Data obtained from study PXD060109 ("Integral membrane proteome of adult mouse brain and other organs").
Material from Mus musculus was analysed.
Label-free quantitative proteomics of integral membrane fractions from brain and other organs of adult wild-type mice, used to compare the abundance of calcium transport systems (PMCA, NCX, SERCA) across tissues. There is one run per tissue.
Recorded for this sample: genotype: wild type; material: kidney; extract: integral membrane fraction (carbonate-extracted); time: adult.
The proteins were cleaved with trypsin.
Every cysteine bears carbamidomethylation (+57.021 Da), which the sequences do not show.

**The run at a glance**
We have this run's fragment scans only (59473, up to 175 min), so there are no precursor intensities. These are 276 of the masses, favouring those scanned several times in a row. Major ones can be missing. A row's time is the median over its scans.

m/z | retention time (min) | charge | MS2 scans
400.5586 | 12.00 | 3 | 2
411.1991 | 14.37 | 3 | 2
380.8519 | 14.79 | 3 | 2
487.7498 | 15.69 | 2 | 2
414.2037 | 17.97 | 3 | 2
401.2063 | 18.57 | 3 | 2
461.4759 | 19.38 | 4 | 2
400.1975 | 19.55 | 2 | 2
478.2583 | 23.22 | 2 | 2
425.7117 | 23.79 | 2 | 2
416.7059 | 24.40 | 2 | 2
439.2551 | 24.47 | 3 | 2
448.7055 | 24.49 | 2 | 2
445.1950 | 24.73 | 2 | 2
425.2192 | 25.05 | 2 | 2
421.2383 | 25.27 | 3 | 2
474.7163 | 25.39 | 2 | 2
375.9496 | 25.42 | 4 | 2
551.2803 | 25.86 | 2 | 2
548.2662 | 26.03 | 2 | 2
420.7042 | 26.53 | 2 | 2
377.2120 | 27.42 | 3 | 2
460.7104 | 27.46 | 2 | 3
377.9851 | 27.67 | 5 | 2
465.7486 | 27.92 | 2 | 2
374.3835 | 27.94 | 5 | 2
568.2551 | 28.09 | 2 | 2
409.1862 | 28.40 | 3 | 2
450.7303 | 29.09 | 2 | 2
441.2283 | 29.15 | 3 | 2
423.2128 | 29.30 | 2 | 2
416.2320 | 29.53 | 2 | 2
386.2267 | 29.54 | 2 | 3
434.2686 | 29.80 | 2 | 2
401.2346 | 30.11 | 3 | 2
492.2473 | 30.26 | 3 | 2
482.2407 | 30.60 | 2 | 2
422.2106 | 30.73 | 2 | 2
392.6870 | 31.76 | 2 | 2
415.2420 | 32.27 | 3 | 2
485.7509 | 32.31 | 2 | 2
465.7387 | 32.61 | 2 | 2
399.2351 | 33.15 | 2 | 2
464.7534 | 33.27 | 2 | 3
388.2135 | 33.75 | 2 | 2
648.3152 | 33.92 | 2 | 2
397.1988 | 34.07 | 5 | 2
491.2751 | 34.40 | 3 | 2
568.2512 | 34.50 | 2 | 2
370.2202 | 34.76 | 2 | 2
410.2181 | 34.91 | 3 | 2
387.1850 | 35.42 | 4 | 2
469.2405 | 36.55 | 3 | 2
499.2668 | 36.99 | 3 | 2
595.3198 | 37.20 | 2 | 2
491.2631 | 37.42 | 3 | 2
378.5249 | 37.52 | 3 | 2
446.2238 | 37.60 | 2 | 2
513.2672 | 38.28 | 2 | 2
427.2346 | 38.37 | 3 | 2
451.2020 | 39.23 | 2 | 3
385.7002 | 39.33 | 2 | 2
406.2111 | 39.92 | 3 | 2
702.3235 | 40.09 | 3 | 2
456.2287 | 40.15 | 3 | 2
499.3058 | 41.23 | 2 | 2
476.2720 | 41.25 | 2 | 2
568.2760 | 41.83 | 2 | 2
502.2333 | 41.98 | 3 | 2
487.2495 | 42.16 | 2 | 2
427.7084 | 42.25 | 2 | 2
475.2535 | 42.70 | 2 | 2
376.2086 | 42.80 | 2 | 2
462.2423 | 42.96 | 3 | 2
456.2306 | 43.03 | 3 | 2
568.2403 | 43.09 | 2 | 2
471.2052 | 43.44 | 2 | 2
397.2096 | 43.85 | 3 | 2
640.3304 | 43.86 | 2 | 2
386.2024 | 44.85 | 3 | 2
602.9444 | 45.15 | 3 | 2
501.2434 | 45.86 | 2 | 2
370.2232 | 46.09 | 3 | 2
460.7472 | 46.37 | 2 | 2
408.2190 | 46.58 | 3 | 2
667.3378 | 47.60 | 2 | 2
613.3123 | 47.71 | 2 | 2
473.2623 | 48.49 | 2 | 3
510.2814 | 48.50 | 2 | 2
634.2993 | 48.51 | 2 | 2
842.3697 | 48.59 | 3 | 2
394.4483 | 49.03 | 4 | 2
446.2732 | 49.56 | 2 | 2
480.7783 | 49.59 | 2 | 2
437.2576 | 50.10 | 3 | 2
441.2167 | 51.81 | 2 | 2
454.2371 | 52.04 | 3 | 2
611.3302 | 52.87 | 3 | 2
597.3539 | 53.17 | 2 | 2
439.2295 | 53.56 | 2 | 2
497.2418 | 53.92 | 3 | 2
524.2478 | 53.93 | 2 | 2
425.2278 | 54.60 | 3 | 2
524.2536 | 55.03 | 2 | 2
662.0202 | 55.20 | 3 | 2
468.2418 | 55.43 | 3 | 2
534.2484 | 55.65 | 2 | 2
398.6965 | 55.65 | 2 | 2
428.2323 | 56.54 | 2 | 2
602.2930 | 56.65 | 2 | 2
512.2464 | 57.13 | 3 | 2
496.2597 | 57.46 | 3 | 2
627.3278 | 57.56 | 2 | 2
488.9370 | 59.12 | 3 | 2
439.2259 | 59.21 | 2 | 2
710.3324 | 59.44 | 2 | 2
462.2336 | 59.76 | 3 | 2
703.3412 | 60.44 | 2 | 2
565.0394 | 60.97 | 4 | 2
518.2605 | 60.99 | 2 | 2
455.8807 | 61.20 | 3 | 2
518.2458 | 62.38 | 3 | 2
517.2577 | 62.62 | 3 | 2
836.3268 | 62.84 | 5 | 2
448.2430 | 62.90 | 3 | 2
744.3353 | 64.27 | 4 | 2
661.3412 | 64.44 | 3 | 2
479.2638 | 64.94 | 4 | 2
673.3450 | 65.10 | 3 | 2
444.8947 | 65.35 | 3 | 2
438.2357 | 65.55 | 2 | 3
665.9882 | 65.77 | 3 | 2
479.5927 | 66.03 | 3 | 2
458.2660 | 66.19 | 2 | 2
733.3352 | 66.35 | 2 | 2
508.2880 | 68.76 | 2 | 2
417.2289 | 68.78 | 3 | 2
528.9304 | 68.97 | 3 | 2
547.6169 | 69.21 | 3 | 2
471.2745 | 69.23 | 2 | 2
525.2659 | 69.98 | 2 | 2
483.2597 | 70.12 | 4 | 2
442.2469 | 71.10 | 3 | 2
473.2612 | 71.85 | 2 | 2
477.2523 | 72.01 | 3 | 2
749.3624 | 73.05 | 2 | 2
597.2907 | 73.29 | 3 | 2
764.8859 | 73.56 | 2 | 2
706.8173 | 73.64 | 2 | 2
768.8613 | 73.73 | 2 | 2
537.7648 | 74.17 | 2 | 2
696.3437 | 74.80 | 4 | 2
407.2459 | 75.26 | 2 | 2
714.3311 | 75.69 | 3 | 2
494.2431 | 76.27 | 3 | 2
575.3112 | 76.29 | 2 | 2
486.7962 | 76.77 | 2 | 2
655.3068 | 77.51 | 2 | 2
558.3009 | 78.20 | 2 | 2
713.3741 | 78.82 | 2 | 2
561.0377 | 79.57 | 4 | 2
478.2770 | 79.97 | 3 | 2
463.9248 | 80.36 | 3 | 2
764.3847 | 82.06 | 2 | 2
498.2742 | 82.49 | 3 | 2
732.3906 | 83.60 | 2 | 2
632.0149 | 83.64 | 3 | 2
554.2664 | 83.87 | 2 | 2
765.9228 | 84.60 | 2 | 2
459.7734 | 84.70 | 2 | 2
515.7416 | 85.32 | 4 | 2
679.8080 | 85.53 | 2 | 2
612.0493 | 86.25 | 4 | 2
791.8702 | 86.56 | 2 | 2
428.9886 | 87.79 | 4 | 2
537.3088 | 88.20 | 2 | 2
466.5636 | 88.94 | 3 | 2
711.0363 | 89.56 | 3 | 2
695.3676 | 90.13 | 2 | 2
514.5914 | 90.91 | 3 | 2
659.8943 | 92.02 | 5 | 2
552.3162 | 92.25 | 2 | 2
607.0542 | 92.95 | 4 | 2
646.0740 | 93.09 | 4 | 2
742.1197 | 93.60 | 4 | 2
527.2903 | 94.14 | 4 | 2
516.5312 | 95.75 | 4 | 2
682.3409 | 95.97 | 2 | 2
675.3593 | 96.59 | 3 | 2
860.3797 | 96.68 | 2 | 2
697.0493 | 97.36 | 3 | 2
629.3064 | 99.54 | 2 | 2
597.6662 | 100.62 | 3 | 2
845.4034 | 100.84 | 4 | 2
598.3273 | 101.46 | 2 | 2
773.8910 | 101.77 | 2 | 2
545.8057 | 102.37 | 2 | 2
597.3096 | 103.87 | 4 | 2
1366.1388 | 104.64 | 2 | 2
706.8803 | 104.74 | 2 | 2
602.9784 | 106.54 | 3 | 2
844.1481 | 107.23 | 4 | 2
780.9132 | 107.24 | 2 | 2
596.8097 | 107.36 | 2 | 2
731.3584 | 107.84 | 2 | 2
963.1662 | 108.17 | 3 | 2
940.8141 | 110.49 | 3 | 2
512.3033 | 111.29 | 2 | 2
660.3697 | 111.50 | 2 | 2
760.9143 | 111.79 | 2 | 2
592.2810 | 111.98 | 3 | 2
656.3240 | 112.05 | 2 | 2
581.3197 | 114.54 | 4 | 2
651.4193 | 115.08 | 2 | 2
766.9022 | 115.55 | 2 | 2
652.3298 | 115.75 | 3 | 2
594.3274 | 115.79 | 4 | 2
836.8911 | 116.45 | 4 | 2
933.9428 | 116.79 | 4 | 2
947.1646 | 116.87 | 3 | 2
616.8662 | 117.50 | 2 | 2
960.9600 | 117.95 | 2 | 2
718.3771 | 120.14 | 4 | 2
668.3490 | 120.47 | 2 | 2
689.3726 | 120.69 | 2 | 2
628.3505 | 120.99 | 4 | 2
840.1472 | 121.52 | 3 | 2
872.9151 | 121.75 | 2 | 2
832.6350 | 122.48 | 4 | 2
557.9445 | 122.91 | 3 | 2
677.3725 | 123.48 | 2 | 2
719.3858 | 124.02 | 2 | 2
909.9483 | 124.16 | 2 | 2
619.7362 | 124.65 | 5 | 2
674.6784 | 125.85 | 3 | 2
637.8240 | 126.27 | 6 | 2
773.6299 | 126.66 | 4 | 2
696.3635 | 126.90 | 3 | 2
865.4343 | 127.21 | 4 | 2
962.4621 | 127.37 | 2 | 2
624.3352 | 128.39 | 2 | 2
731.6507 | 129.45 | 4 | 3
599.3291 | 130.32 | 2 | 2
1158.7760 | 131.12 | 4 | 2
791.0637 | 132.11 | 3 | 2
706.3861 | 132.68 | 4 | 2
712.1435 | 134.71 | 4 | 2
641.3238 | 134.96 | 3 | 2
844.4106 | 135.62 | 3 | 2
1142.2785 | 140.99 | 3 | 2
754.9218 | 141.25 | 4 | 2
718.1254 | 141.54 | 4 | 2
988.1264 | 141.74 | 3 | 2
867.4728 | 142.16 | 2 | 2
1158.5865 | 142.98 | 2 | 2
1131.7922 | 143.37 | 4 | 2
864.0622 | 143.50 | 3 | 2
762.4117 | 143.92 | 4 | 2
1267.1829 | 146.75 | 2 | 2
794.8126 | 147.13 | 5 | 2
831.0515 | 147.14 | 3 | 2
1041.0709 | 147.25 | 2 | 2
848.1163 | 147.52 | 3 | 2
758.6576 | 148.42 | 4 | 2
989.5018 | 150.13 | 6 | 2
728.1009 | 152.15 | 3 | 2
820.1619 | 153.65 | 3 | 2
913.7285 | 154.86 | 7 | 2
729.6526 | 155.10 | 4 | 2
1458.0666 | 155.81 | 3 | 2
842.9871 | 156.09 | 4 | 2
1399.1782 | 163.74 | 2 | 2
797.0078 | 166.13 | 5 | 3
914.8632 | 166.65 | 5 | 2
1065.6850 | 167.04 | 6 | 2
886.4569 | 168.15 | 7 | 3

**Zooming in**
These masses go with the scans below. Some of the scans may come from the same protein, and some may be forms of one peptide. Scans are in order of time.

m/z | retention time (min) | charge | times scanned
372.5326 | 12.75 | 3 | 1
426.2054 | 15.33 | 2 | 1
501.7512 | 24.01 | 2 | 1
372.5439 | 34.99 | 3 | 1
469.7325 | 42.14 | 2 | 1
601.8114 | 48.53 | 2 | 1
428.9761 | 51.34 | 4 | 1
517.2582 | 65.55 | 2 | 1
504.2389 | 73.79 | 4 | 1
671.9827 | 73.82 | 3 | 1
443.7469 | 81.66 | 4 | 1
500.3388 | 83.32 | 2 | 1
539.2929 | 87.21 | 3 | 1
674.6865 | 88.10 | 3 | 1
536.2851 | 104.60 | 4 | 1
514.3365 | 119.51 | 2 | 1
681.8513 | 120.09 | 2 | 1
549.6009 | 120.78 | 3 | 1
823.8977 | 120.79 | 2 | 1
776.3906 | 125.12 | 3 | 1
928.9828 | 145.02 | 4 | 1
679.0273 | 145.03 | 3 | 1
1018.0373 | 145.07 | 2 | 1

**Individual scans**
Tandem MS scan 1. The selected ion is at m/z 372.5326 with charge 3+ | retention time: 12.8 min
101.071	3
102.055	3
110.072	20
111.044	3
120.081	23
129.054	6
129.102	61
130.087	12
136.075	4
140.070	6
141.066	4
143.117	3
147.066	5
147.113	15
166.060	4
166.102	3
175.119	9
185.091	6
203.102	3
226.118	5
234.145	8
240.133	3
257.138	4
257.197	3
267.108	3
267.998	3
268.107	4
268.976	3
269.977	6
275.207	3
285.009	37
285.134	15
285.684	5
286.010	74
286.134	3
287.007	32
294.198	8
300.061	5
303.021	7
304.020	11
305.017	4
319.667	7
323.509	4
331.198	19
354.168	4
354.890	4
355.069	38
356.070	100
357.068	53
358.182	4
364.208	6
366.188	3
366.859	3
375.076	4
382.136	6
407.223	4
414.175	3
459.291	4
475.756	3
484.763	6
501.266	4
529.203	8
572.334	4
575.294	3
Top hit: FHEDKKPSK
Certainty: 99%
Other contenders: n/a
From: PALM2-AKAP2 fusion protein (Pakap, O54931)
Annotated peaks:
102.055  imm(E)
110.072  imm(H)
120.081  imm(F)
129.102  y_1-H2O
130.087  y_1-NH3
147.113  y_1
166.102  y_3^2+
234.145  y_2
257.138  a_2
285.134  b_2
285.684  y_5-NH3^2+
294.198  y_5^2+
323.509  y_8^3+
331.198  y_3
366.859  precursor-NH3^3+
382.136  HED internal
407.223  y_7-H2O^2+
414.175  b_3
459.291  y_4
475.756  y_8-H2O^2+
484.763  y_8^2+
501.266  EDKK internal
529.203  b_4

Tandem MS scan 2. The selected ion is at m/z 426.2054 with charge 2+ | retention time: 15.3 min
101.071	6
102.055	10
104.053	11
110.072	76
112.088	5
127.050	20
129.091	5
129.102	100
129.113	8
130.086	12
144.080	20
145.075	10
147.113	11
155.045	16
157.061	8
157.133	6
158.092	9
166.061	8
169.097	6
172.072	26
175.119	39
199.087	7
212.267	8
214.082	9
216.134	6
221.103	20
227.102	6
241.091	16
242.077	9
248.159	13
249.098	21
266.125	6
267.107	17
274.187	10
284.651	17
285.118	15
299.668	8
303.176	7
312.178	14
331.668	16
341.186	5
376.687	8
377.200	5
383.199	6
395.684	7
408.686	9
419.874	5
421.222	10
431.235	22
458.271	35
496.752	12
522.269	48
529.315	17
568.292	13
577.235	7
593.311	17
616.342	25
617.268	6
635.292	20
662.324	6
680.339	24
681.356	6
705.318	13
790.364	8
Top hit: GNSATM[+15.9949]VR
Certainty: 99%
Other contenders: n/a
From: Mitochondrial coenzyme A transporter SLC25A42 (Slc25a42, Q8R0Y8)
Annotated peaks:
104.053  imm(M)
112.088  imm(R-NH3)
129.113  imm(R)
155.045  b_2-NH3
158.092  y_1-NH3
172.072  b_2
175.119  y_1
241.091  b_3-H2O
242.077  b_3-NH3
274.187  y_2
331.668  y_6-H2O^2+
421.222  y_3
458.271  y_4-CH4SO
522.269  y_4
593.311  y_5
616.342  y_6-CH4SO
662.324  y_6-H2O
680.339  y_6

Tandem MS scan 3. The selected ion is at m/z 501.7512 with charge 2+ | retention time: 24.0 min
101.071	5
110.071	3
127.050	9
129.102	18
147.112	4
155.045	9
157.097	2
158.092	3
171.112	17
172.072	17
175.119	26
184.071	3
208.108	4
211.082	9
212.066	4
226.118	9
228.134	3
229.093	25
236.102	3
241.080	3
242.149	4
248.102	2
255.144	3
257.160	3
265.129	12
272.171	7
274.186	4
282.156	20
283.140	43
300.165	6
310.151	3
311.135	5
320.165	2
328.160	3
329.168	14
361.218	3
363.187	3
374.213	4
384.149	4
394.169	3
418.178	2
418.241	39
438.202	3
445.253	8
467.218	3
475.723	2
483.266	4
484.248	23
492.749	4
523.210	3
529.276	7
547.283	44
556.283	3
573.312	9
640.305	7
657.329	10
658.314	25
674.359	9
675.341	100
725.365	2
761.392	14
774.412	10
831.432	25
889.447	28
Top hit: GNGVQEGSVR
Certainty: 99%
Other contenders: n/a
From: Mitochondrial coenzyme A transporter SLC25A42 (Slc25a42, Q8R0Y8)
Annotated peaks:
101.071  imm(Q)
129.102  GV-CO internal
155.045  b_2-NH3
157.097  GV internal
158.092  y_1-NH3
172.072  b_2
175.119  y_1
211.082  b_3-H2O
212.066  b_3-NH3
228.134  VQ internal
229.093  b_3
257.160  y_2-NH3
274.186  y_2
300.165  a_4
310.151  b_4-H2O
311.135  b_4-NH3
328.160  b_4
329.168  y_6-H2O^2+
361.218  y_3
418.241  y_4
492.749  precursor-H2O^2+
529.276  y_5-H2O
547.283  y_5
657.329  y_6-H2O
658.314  y_6-NH3
675.341  y_6
774.412  y_7
831.432  y_8
Probable second peptide in the scan: IGASTQAAQR, charge 2, m/z 501.77; its peaks: b_2 171.112, b_3 242.149, y_3 374.213, y_4 445.253, y_5 573.312, y_6 674.359, y_7 761.392, y_9 889.447

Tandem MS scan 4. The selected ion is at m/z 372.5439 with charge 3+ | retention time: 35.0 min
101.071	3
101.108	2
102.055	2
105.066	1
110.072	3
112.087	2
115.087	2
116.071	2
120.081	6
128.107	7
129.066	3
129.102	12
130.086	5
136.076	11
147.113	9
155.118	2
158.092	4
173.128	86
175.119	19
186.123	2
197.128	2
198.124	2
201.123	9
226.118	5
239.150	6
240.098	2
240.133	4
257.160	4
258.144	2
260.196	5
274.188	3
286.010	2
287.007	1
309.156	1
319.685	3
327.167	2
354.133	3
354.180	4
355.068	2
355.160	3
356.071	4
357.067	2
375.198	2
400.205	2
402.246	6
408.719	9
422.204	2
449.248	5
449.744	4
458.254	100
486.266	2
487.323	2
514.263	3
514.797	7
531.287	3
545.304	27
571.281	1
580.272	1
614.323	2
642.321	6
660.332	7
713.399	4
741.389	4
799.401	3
Top hit: SIVREEGAVR
Certainty: 99%
Other contenders: n/a
From: Mitochondrial coenzyme A transporter SLC25A42 (Slc25a42, Q8R0Y8)
Annotated peaks:
101.071  GA-CO internal
102.055  imm(E)
112.087  imm(R-NH3)
129.066  GA internal
158.092  y_1-NH3
173.128  a_2
175.119  y_1
201.123  b_2
257.160  y_2-NH3
274.188  y_2
400.205  y_7-NH3^2+
402.246  y_4
408.719  y_7^2+
449.248  y_8-H2O^2+
449.744  y_8-NH3^2+
458.254  y_8^2+
514.263  y_5-NH3
514.797  y_9^2+
531.287  y_5
642.321  y_6-H2O
660.332  y_6
799.401  y_7-NH3

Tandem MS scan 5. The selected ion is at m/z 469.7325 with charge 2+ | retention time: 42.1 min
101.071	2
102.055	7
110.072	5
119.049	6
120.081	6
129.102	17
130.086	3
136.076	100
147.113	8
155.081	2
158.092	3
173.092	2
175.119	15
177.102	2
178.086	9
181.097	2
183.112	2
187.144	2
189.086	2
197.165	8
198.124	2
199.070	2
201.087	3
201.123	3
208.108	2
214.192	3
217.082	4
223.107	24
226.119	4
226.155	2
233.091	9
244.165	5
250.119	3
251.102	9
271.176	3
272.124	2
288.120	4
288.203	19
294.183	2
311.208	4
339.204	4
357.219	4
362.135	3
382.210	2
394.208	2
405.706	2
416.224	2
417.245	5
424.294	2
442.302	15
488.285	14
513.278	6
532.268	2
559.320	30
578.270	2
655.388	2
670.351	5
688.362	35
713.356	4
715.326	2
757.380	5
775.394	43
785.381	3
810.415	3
Top hit: YSEAAELR
Certainty: 99%
Other contenders: n/a
From: PALM2-AKAP2 fusion protein (Pakap, O54931)
Annotated peaks:
102.055  imm(E)
136.076  imm(Y)
158.092  y_1-NH3
173.092  EA-CO internal
175.119  y_1
189.086  SE-CO internal
199.070  SE-H2O internal
201.087  EA internal
217.082  SE internal
223.107  a_2
233.091  b_2-H2O
251.102  b_2
271.176  y_2-NH3
272.124  EAA internal
288.120  SEA internal
288.203  y_2
362.135  b_3-H2O
417.245  y_3
488.285  y_4
559.320  y_5
670.351  y_6-H2O
688.362  y_6
757.380  y_7-H2O
775.394  y_7

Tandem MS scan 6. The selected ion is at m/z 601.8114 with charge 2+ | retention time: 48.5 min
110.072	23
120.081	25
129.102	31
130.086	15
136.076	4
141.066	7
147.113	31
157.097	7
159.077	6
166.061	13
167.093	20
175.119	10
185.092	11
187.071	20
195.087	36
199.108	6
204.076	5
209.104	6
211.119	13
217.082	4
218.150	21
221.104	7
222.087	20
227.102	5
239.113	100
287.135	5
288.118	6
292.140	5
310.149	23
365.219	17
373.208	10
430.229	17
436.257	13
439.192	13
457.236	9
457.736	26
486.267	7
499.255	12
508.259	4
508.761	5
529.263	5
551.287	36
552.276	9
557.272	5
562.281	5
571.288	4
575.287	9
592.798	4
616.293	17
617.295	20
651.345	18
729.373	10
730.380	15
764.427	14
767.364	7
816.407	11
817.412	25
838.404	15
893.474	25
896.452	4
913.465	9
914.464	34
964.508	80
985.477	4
Top hit: THAEISQAFAK
Certainty: 99%
Other contenders: n/a
From: Solute carrier family 2, facilitated glucose transporter member 9 (Slc2a9, Q3T9X0)
Annotated peaks:
110.072  imm(H)
120.081  imm(F)
129.102  y_1-H2O
130.086  y_1-NH3
147.113  y_1
209.104  HA internal
211.119  a_2
218.150  y_2
221.104  b_2-H2O
239.113  b_2
287.135  SQA internal
292.140  b_3-H2O
310.149  b_3
365.219  y_3
436.257  y_4
439.192  b_4
551.287  y_10^2+
552.276  b_5
592.798  precursor-H2O^2+
651.345  y_6
764.427  y_7
767.364  b_7
838.404  b_8
893.474  y_8
964.508  y_9
985.477  b_9
Probable second peptide in the scan: ADTPSLGEGPEK, charge 2, m/z 600.79; its peaks: b_2 187.071, b_3 288.118, y_3 373.208, y_4 430.229, y_6 616.293, y_7 729.373, y_8 816.407, y_9 913.465

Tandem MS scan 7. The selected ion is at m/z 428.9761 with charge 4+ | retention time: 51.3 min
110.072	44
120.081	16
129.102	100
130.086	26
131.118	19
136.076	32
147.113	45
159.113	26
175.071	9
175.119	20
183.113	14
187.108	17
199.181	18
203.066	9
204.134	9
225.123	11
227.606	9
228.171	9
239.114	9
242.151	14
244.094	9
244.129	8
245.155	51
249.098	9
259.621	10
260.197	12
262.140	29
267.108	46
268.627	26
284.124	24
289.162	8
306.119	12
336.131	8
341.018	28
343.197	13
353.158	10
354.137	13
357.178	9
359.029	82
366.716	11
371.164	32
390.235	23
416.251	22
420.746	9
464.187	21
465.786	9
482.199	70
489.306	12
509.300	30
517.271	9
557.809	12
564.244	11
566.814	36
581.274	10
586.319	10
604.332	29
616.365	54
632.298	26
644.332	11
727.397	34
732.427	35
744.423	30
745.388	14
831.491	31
Top hit: HESQVDSVVKDVKDK
Certainty: 99%
Other contenders: n/a
From: Receptor expression-enhancing protein (Reep5, G3X8R0)
Annotated peaks:
110.072  imm(H)
129.102  y_1-H2O
130.086  y_1-NH3
147.113  y_1
175.071  DS-CO internal
187.108  y_3-NH3^2+
203.066  DS internal
228.171  VK internal
239.114  a_2
244.129  y_2-H2O
245.155  y_4^2+
249.098  b_2-H2O
262.140  y_2
267.108  b_2
336.131  b_3-H2O
343.197  VKD internal
354.137  b_3
366.716  y_6^2+
390.235  y_3
416.251  y_7^2+
464.187  b_4-H2O
465.786  y_8^2+
482.199  b_4
489.306  y_4
509.300  y_9^2+
557.809  y_10-H2O^2+
564.244  b_5-NH3
566.814  y_10^2+
586.319  y_5-H2O
604.332  y_5
732.427  y_6
831.491  y_7

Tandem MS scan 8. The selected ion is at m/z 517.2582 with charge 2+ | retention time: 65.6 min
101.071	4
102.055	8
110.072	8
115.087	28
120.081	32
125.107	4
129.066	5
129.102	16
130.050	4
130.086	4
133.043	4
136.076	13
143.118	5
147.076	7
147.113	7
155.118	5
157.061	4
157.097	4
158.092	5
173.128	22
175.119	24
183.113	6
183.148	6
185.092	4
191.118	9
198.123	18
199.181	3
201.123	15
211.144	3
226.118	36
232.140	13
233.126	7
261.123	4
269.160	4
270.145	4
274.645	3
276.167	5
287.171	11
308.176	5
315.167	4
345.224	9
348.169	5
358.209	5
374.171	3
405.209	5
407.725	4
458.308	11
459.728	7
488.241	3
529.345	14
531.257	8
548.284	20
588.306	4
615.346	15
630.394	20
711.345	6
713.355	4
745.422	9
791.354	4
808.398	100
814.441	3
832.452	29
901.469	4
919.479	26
Top hit: PQPYPFER
Certainty: 95%
Other contenders: n/a
From: Mitochondrial coenzyme A transporter SLC25A42 (Slc25a42, Q8R0Y8)
Annotated peaks:
101.071  imm(Q)
102.055  imm(E)
120.081  imm(F)
136.076  imm(Y)
158.092  y_1-NH3
175.119  y_1
198.123  a_2
226.118  b_2
274.645  y_4^2+
374.171  PFE internal
459.728  y_7-H2O^2+
531.257  y_4-NH3
548.284  y_4
711.345  y_5
808.398  y_6

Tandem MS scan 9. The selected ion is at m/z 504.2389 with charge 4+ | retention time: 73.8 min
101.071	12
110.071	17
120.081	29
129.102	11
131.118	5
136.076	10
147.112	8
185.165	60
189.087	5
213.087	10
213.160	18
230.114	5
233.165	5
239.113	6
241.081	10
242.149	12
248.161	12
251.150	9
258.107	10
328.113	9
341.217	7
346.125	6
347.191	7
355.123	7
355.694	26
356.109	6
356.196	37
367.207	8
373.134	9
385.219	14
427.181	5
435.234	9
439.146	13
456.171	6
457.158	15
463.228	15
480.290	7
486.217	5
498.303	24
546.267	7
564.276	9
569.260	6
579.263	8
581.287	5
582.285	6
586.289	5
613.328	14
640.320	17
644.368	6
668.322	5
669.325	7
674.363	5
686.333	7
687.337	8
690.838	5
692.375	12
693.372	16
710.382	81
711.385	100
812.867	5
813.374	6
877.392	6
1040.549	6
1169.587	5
Top hit: LFEEDEREKEQFCVR
Certainty: 90%
Other contenders: n/a
From: PALM2-AKAP2 fusion protein (Pakap, O54931)
Annotated peaks:
101.071  imm(Q)
120.081  imm(F)
233.165  a_2
581.287  y_4
690.838  y_10^2+
812.867  y_12^2+
813.374  y_12^2+ iso1
877.392  y_13^2+
Probable second peptide in the scan: VLQEDTLPDLHTK, charge 3, m/z 503.60; its peaks: y_1 147.112, b_2 213.160, y_2 248.161, b_3 341.217, y_3 385.219, y_4 498.303, y_5 613.328, b_6 686.333, y_6 710.382

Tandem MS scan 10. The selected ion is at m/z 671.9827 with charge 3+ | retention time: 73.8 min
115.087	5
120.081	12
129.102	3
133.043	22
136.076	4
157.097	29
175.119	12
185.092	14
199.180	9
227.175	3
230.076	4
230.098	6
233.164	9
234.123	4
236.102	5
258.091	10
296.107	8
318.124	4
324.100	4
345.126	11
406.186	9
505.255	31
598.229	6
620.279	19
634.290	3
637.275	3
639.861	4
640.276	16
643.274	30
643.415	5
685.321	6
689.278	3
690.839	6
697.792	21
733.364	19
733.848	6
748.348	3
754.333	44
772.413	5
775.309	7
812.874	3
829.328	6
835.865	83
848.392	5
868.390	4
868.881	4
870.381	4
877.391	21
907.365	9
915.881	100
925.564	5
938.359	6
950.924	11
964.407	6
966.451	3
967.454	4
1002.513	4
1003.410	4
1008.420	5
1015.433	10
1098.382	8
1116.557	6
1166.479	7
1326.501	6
Same neutral mass as scan 9, in a different charge state and at about the same time. The peaks in common include that scan's y_10^2+, y_12^2+ and y_13^2+.
Top hit: LFEEDEREKEQFCVR
Certainty: 90%
Other contenders: n/a
From: PALM2-AKAP2 fusion protein (Pakap, O54931)
Annotated peaks:
120.081  imm(F)
133.043  imm(C(cam))
175.119  y_1
233.164  a_2
634.290  y_14^3+
690.839  y_10^2+
748.348  y_11^2+
812.874  y_12^2+
868.390  y_13-H2O^2+
868.881  y_13-NH3^2+
877.391  y_13^2+
950.924  y_14^2+
Probable second peptide in the scan: SPCYIDRDCDLDVACR, charge 3, m/z 672.29; its peaks: b_2 185.092, y_3 406.186, y_4 505.255, y_5 620.279, y_6 733.364, y_7 848.392, y_8 1008.420

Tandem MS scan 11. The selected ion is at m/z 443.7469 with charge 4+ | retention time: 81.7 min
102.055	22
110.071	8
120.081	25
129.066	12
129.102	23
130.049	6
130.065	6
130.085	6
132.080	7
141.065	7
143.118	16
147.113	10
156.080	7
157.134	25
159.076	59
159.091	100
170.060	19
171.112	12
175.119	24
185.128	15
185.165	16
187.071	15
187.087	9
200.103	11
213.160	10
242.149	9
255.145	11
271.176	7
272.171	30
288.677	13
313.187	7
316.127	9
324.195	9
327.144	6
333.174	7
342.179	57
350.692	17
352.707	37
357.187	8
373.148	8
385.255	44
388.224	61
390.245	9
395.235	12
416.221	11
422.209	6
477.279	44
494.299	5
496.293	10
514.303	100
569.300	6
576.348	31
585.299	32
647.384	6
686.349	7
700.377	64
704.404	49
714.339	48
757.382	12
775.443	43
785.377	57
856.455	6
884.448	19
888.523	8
Top hit: LREDAEAVLAGAVSSKR
Certainty: 99%
Other contenders: n/a
From: Mitochondrial coenzyme A transporter SLC25A42 (Slc25a42, Q8R0Y8)
Annotated peaks:
102.055  imm(E)
175.119  y_1
200.103  AGA internal
242.149  LAG internal
288.677  y_5^2+
313.187  LAGA internal
324.195  y_6^2+
352.707  y_7^2+
388.224  y_8^2+
390.245  y_3
477.279  y_4
494.299  y_10^2+
576.348  y_5
585.299  b_5
647.384  y_6
686.349  a_6
704.404  y_7
714.339  b_6
757.382  a_7
775.443  y_8
785.377  b_7
856.455  a_8
884.448  b_8
888.523  y_9

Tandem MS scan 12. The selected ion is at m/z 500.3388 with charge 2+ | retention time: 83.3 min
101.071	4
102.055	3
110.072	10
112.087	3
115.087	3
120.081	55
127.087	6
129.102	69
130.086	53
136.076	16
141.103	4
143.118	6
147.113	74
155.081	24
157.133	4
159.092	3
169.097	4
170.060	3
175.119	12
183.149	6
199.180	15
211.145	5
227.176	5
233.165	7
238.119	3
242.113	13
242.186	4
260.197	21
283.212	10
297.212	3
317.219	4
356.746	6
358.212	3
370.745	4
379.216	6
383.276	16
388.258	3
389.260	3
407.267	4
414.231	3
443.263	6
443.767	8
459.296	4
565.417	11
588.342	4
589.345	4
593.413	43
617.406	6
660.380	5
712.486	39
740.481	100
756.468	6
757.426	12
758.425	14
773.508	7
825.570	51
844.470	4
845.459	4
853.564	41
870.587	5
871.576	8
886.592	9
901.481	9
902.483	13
Top hit: IIRPIFLK
Certainty: 98%
Other contenders: n/a
From: Receptor expression-enhancing protein (Reep5, G3X8R0)
Annotated peaks:
112.087  imm(R-NH3)
120.081  imm(F)
129.102  y_1-H2O
130.086  y_1-NH3
147.113  y_1
183.149  PI-CO internal
199.180  a_2
211.145  PI internal
227.176  b_2
242.186  y_2-H2O
260.197  y_2
297.212  b_5^2+
358.212  PIF internal
370.745  b_6^2+
383.276  b_3
407.267  y_3
565.417  a_5
593.413  b_5
617.406  y_5
712.486  a_6
740.481  b_6
756.468  y_6-NH3
773.508  y_6
825.570  a_7
853.564  b_7
886.592  y_7

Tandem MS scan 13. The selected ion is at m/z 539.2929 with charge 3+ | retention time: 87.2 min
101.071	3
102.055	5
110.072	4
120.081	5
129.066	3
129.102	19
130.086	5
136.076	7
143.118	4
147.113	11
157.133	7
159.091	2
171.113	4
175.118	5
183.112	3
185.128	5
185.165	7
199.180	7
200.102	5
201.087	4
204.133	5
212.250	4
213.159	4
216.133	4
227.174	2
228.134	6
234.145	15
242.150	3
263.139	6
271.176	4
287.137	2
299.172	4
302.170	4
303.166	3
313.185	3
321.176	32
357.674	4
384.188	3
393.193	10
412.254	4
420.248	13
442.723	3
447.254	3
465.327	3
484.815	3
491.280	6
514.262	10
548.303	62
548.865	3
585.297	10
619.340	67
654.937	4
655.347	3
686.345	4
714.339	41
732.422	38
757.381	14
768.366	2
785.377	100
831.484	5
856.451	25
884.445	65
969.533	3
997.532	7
Relative to scan 11, this peptide measures about 156.10 Da lighter. Recurring here: scan 11's b_5, b_6, b_7 and b_8. Moved by the same mass: that scan's y_3 to 234.145 (y_2 here), y_4 to 321.176 (y_3 here), y_5 to 420.248 (y_4 here), y_6 to 491.280 (y_5 here), y_7 to 548.303 (y_6 here).
Top hit: LREDAEAVLAGAVSSK
Certainty: 99%
Other contenders: n/a
From: Mitochondrial coenzyme A transporter SLC25A42 (Slc25a42, Q8R0Y8)
Annotated peaks:
101.071  AG-CO internal
102.055  imm(E)
129.066  AG internal
129.102  y_1-H2O
130.086  y_1-NH3
143.118  AV-CO internal
147.113  y_1
157.133  LA-CO internal
171.113  AV internal
185.128  LA internal
185.165  VL-CO internal
200.102  AGA internal
201.087  AE internal
213.159  VL internal
216.133  y_2-H2O
228.134  GAV internal
234.145  y_2
242.150  LAG internal
299.172  AGAV internal
303.166  y_3-H2O
313.185  LAGA internal
321.176  y_3
357.674  b_6^2+
384.188  b_7-H2O^2+
393.193  b_7^2+
420.248  y_4
442.723  b_8^2+
491.280  y_5
514.262  b_4
548.303  y_6
585.297  b_5
619.340  y_7
686.345  a_6
714.339  b_6
732.422  y_8
757.381  a_7
785.377  b_7
831.484  y_9
856.451  a_8
884.445  b_8
969.533  a_9
997.532  b_9

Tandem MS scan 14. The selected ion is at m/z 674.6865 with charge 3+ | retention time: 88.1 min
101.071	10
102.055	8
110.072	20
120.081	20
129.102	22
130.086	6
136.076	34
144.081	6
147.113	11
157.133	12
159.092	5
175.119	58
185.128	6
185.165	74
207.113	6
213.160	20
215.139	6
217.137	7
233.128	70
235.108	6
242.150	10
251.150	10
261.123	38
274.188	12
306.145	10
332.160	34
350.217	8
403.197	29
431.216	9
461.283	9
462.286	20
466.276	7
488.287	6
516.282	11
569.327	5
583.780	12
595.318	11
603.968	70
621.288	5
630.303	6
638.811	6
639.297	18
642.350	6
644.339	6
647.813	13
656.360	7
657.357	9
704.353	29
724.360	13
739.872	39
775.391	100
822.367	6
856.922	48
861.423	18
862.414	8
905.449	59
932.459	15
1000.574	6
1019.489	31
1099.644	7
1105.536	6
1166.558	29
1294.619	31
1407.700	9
Top hit: VIPYAAIQFSAHEEYKR
Certainty: 99%
Other contenders: n/a
From: Mitochondrial coenzyme A transporter SLC25A42 (Slc25a42, Q8R0Y8)
Annotated peaks:
101.071  imm(Q)
102.055  imm(E)
110.072  imm(H)
120.081  imm(F)
136.076  imm(Y)
157.133  AI-CO internal
175.119  y_1
185.128  AI internal
185.165  a_2
207.113  YA-CO internal
213.160  b_2
233.128  PY-CO internal
235.108  YA internal
242.150  IQ internal
261.123  PY internal
306.145  YAA internal
332.160  PYA internal
403.197  PYAA internal
431.216  y_6^2+
466.276  y_3
516.282  PYAAI internal
583.780  y_9^2+
595.318  y_4
603.968  y_15^3+
638.811  y_10-H2O^2+
639.297  y_10-NH3^2+
644.339  PYAAIQ internal
647.813  y_10^2+
704.353  y_11^2+
724.360  y_5
739.872  y_12^2+
775.391  y_13^2+
856.922  y_14^2+
861.423  y_6
905.449  y_15^2+
932.459  y_7
1019.489  y_8
1166.558  y_9
1294.619  y_10
1407.700  y_11

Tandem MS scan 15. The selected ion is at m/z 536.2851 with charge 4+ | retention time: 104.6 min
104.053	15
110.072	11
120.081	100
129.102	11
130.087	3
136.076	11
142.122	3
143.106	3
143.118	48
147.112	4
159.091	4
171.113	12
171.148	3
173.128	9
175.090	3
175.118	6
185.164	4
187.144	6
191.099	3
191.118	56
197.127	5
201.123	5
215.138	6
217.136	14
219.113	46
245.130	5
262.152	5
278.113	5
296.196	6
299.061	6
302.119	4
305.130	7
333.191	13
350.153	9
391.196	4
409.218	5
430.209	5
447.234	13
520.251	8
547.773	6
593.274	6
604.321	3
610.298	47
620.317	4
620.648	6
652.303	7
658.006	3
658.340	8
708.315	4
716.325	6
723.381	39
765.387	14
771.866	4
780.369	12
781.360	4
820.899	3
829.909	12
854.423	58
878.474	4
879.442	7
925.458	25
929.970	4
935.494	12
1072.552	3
Top hit: AVLTVVKDEDHGILDQFSR
Certainty: 99%
Other contenders: n/a
From: PALM2-AKAP2 fusion protein (Pakap, O54931)
Annotated peaks:
110.072  imm(H)
120.081  imm(F)
143.118  a_2
171.113  b_2
175.118  y_1
262.152  y_2
409.218  y_3
520.251  y_4-NH3
604.321  b_11^2+
620.317  y_16^3+
620.648  y_16^3+ iso1
652.303  y_5
658.006  y_17^3+
716.325  y_12^2+
765.387  y_6
771.866  y_13-NH3^2+
780.369  y_13^2+
820.899  y_14-H2O^2+
829.909  y_14^2+
878.474  y_7
879.442  y_15^2+
929.970  y_16^2+
935.494  y_8
1072.552  y_9
Probable second peptide in the scan: FAMIYNWK, charge 2, m/z 536.77; its peaks: y_1 147.112, b_2 219.113, y_2 333.191, b_3 350.153, y_3 447.234, y_4 610.298, y_5 723.381, y_6 854.423, y_7 925.458

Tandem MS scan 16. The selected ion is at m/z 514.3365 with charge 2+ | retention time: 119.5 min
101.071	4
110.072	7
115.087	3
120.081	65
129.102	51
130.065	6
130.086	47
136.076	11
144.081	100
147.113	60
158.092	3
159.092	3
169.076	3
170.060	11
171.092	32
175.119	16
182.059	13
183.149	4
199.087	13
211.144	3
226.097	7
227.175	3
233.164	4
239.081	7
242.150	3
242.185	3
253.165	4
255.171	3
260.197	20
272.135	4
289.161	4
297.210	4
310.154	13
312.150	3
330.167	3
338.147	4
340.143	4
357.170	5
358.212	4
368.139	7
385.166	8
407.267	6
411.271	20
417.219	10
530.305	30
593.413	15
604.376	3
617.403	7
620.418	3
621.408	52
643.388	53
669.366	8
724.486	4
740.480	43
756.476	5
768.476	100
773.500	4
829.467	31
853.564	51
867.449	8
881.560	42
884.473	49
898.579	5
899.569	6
Against scan 12, this peptide measures about 28.00 Da heavier. The peaks in common include scan 12's y_1, y_2, y_3, y_5 and y_6. Moved by the same mass: that scan's b_2 to 255.171, b_3 to 411.271, b_5 to 621.408, b_6 to 768.476, b_7 to 881.560.
Top hit: [+27.9949]-IIRPIFLK
Certainty: 80%
Other contenders: something unlisted [20%]
From: Receptor expression-enhancing protein (Reep5, G3X8R0), if the peptide is right
Annotated peaks:
120.081  imm(F)
129.102  y_1-H2O
130.086  y_1-NH3
147.113  y_1
227.175  a_2
242.185  y_2-H2O
255.171  b_2
260.197  y_2
358.212  PIF internal
407.267  y_3
411.271  b_3
593.413  a_5
604.376  b_5-NH3
617.403  y_5
621.408  b_5
740.480  a_6
756.476  y_6-NH3
768.476  b_6
773.500  y_6
853.564  a_7
881.560  b_7

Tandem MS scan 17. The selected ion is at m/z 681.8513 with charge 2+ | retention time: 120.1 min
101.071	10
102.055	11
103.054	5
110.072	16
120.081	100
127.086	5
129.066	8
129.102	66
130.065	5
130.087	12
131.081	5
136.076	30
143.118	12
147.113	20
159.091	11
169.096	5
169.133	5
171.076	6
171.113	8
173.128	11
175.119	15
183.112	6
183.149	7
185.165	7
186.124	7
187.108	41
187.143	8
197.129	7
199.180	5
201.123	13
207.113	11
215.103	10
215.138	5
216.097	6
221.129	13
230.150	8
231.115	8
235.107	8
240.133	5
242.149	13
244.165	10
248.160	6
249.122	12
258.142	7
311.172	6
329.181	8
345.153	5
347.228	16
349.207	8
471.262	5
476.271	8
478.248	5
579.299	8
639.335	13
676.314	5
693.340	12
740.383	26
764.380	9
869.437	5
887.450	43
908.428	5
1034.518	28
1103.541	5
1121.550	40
Top hit: AGLSFFTYESLK
Certainty: 99%
Other contenders: n/a
From: Mitochondrial coenzyme A transporter SLC25A42 (Slc25a42, Q8R0Y8)
Annotated peaks:
101.071  a_2
102.055  imm(E)
120.081  imm(F)
129.066  b_2
129.102  y_1-H2O
130.087  y_1-NH3
136.076  imm(Y)
143.118  GL-CO internal
147.113  y_1
171.113  GL internal
173.128  LS-CO internal
183.112  LS-H2O internal
201.123  LS internal
207.113  SF-CO internal
221.129  FT-CO internal
231.115  FT-H2O internal
235.107  SF internal
240.133  GLS-H2O internal
242.149  b_3
249.122  FT internal
258.142  GLS internal
311.172  b_4-H2O
329.181  b_4
347.228  y_3
476.271  y_4
639.335  y_5
740.383  y_6
869.437  y_7-H2O
887.450  y_7
1034.518  y_8
1103.541  y_9-H2O
1121.550  y_9

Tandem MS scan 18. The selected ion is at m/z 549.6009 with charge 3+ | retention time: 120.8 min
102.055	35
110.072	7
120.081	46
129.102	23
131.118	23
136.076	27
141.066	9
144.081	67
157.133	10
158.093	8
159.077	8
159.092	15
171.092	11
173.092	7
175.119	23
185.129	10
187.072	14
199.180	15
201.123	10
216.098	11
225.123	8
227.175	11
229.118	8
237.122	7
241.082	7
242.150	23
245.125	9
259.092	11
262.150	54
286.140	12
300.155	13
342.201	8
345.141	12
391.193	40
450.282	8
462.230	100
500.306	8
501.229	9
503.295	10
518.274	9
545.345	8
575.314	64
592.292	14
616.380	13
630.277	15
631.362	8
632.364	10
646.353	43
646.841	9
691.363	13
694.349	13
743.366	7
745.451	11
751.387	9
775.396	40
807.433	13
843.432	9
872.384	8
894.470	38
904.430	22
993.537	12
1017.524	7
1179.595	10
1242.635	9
Top hit: ADVSQELEEALAESR
Certainty: 99%
Other contenders: n/a
From: Solute carrier family 2, facilitated glucose transporter member 9 (Slc2a9, Q3T9X0)
Annotated peaks:
102.055  imm(E)
157.133  AL-CO internal
158.093  y_1-NH3
159.077  a_2
175.119  y_1
185.129  AL internal
187.072  b_2
216.098  SQ internal
241.082  EE-H2O internal
245.125  y_2-NH3
259.092  EE internal
262.150  y_2
286.140  b_3
345.141  SQE internal
391.193  y_3
462.230  y_4
501.229  b_5
575.314  y_5
630.277  b_6
646.353  y_6
743.366  b_7
775.396  y_7
904.430  y_8
1017.524  y_9

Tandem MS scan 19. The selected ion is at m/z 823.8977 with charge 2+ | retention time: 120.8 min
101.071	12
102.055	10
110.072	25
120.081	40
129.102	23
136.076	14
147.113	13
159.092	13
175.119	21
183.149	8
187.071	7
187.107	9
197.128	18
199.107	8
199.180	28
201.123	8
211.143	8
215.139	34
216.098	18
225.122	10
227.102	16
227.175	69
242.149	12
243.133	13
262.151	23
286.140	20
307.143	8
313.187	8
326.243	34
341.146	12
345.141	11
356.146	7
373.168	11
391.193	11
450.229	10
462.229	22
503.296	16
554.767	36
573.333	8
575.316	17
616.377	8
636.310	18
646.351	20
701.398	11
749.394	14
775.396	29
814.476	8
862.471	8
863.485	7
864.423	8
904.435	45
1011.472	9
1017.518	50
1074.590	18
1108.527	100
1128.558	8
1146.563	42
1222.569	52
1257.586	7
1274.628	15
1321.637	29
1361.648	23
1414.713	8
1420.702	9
The same neutral mass as scan 18, in a different charge state and at about the same time. The peaks in common include that scan's y_2, y_3, y_4, y_5, y_6, y_7, y_8 and y_9.
Top hit: ADVSQELEEALAESR
Certainty: 99%
Other contenders: n/a
From: Solute carrier family 2, facilitated glucose transporter member 9 (Slc2a9, Q3T9X0)
Annotated peaks:
101.071  imm(Q)
102.055  imm(E)
175.119  y_1
187.071  b_2
262.151  y_2
286.140  b_3
345.141  SQE internal
373.168  b_4
391.193  y_3
462.229  y_4
575.316  y_5
646.351  y_6
775.396  y_7
904.435  y_8
1017.518  y_9
1128.558  y_10-H2O
1146.563  y_10
1257.586  y_11-NH3
1274.628  y_11
1361.648  y_12
Probable second peptide in the scan: ELEPLLCHADNPSQLIWTSSR, charge 3, m/z 822.74; its peaks: b_2 243.133, y_4 450.229, y_5 636.310, y_6 749.394, y_7 862.471

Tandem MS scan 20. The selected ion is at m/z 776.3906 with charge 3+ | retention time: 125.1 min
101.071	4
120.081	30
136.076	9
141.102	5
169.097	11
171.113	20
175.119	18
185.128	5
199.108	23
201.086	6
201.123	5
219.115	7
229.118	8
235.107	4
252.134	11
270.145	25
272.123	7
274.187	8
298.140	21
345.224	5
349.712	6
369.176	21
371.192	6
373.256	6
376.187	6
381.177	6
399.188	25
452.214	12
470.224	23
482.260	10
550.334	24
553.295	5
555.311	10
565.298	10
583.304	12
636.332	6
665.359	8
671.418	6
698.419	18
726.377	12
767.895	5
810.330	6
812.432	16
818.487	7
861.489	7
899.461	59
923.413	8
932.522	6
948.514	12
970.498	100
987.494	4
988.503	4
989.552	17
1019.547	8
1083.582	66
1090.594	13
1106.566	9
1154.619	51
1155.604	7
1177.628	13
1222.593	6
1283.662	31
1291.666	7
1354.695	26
Top hit: M[+15.9949]VFGACAGLIGQSASYPLDVVR
Certainty: 99%
Other contenders: n/a
From: Mitochondrial coenzyme A transporter SLC25A42 (Slc25a42, Q8R0Y8)
Annotated peaks:
101.071  imm(Q)
120.081  imm(F)
136.076  imm(Y)
175.119  y_1
219.115  a_2
274.187  y_2
349.712  y_6^2+
373.256  y_3
698.419  y_6
810.330  b_8
861.489  y_7
923.413  b_9
948.514  y_8
1019.547  y_9
1291.666  y_12
Probable second peptide in the scan: TPAEALASFDYIVR, charge 2, m/z 776.90; its peaks: b_2 199.108, b_3 270.145, b_4 399.188, b_5 470.224, y_4 550.334, b_6 583.304, y_5 665.359, y_6 812.432, y_7 899.461, y_8 970.498, y_9 1083.582, y_10 1154.619, y_11 1283.662, y_12 1354.695

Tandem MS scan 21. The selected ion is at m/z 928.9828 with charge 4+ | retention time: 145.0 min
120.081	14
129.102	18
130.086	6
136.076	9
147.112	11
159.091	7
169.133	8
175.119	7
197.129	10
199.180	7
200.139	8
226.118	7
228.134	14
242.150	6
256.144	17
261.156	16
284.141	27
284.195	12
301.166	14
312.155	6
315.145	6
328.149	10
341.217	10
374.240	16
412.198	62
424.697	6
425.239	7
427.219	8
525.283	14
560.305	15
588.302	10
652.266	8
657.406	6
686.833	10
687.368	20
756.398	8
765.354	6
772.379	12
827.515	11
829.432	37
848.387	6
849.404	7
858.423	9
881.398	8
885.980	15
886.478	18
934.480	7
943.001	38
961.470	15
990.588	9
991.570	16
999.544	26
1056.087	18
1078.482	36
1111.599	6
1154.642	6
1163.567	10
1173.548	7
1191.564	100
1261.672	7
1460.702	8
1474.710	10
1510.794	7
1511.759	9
Top hit: no reliable match

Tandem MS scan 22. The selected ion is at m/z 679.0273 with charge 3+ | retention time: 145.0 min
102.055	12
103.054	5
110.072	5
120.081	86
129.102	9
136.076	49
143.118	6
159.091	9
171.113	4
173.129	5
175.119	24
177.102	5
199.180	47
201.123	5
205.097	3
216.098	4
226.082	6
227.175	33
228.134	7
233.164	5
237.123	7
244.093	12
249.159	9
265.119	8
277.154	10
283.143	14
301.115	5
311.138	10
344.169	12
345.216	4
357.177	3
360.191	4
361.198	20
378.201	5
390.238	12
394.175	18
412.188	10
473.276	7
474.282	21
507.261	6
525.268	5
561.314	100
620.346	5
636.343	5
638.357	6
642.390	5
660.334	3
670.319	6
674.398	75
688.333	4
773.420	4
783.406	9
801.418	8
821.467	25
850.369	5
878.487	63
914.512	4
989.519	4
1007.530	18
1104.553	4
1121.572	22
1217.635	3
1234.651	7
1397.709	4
Top hit: LLYFTYLNEGFLSLWR
Certainty: 99%
Other contenders: n/a
From: Mitochondrial coenzyme A transporter SLC25A42 (Slc25a42, Q8R0Y8)
Annotated peaks:
102.055  imm(E)
120.081  imm(F)
136.076  imm(Y)
159.091  imm(W)
173.129  LS-CO internal
175.119  y_1
177.102  GF-CO internal
199.180  a_2
201.123  LS internal
205.097  GF internal
216.098  NE-CO internal
226.082  NE-H2O internal
227.175  b_2
228.134  LN internal
237.123  TY-CO internal
244.093  NE internal
249.159  LY-CO internal
265.119  TY internal
277.154  LY internal
283.143  YF-CO internal
301.115  NEG internal
311.138  YF internal
344.169  y_2-NH3
357.177  LNE internal
360.191  TYL-H2O internal
361.198  y_2
378.201  TYL internal
390.238  b_3
394.175  YFT-H2O internal
412.188  YFT internal
474.282  y_3
525.268  LYFT internal
561.314  y_4
620.346  b_5-H2O
638.357  b_5
674.398  y_5
773.420  a_6
783.406  b_6-H2O
801.418  b_6
821.467  y_6
878.487  y_7
989.519  y_8-H2O
1007.530  y_8
1104.553  y_9-NH3
1121.572  y_9
1217.635  y_10-NH3
1234.651  y_10
1397.709  y_11

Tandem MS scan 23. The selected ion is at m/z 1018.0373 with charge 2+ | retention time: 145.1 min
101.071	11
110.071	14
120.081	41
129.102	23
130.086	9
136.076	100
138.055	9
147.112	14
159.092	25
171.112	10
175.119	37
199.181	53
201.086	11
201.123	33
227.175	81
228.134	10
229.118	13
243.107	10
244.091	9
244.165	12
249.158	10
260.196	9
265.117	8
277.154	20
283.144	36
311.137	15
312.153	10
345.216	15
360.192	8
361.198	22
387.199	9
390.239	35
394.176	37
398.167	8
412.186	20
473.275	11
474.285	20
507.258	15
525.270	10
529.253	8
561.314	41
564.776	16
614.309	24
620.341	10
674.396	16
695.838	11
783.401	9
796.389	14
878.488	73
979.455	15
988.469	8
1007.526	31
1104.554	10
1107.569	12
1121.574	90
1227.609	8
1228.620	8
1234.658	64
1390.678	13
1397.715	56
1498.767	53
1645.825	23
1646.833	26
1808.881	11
The same neutral mass as scan 22, at another charge and at about the same time. Recurring here: scan 22's y_3, y_4, y_5, y_7, y_8, y_9, y_10 and y_11.
Top hit: LLYFTYLNEGFLSLWR
Certainty: 99%
Other contenders: n/a
From: Mitochondrial coenzyme A transporter SLC25A42 (Slc25a42, Q8R0Y8)
Annotated peaks:
120.081  imm(F)
136.076  imm(Y)
159.092  imm(W)
175.119  y_1
199.181  a_2
201.123  LS internal
227.175  b_2
228.134  LN internal
244.091  NE internal
249.158  LY-CO internal
265.117  TY internal
277.154  LY internal
283.144  YF-CO internal
311.137  YF internal
361.198  y_2
387.199  SLW internal
390.239  b_3
394.176  YFT-H2O internal
412.186  YFT internal
474.285  y_3
525.270  LYFT internal
561.314  y_4
620.341  b_5-H2O
674.396  y_5
783.401  b_6-H2O
878.488  y_7
1007.526  y_8
1104.554  y_9-NH3
1121.574  y_9
1234.658  y_10
1397.715  y_11
1498.767  y_12
1645.825  y_13
1646.833  y_13 iso1

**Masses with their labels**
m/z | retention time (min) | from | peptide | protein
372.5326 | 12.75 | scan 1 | FHEDKKPSK | Pakap
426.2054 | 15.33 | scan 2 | GNSATM[+15.9949]VR | Slc25a42
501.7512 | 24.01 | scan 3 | GNGVQEGSVR | Slc25a42
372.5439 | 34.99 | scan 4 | SIVREEGAVR | Slc25a42
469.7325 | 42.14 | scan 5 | YSEAAELR | Pakap
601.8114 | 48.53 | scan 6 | THAEISQAFAK | Slc2a9
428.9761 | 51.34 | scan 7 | HESQVDSVVKDVKDK | Reep5
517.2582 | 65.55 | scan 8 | PQPYPFER | Slc25a42
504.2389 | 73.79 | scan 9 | LFEEDEREKEQFCVR | Pakap
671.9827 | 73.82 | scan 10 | LFEEDEREKEQFCVR | Pakap
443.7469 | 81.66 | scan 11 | LREDAEAVLAGAVSSKR | Slc25a42
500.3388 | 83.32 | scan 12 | IIRPIFLK | Reep5
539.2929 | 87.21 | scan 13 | LREDAEAVLAGAVSSK | Slc25a42
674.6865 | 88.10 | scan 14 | VIPYAAIQFSAHEEYKR | Slc25a42
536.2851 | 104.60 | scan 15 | AVLTVVKDEDHGILDQFSR | Pakap
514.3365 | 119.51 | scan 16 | [+27.9949]-IIRPIFLK (uncertain) | Reep5, if the peptide is right
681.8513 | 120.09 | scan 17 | AGLSFFTYESLK | Slc25a42
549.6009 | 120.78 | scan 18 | ADVSQELEEALAESR | Slc2a9
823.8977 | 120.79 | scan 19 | ADVSQELEEALAESR | Slc2a9
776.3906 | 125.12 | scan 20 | M[+15.9949]VFGACAGLIGQSASYPLDVVR | Slc25a42
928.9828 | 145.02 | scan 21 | unknown | -
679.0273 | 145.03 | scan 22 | LLYFTYLNEGFLSLWR | Slc25a42
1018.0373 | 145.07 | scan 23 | LLYFTYLNEGFLSLWR | Slc25a42

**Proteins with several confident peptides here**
- Scans 1, 5, 9, 10 and 15: 4 peptides of PALM2-AKAP2 fusion protein (Pakap, O54931). These scans cover residues 380-403, 659-677 and 900-907 of its 1089 residues.
- Scans 2, 3, 4, 8, 11, 13, 14, 17, 20, 22 and 23: 10 peptides of Mitochondrial coenzyme A transporter SLC25A42 (Slc25a42, Q8R0Y8). These scans cover residues 2-28, 76-116, 201-212, 222-251 and 273-282 of its 318 residues.
- Scans 6, 18 and 19: 2 peptides of Solute carrier family 2, facilitated glucose transporter member 9 (Slc2a9, Q3T9X0). These scans cover residues 261-275 and 487-497 of its 538 residues.
- Scans 7 and 12: 2 peptides of Receptor expression-enhancing protein (Reep5, G3X8R0). These scans cover residues 140-162 of its 189 residues. Scan 16 may belong here too.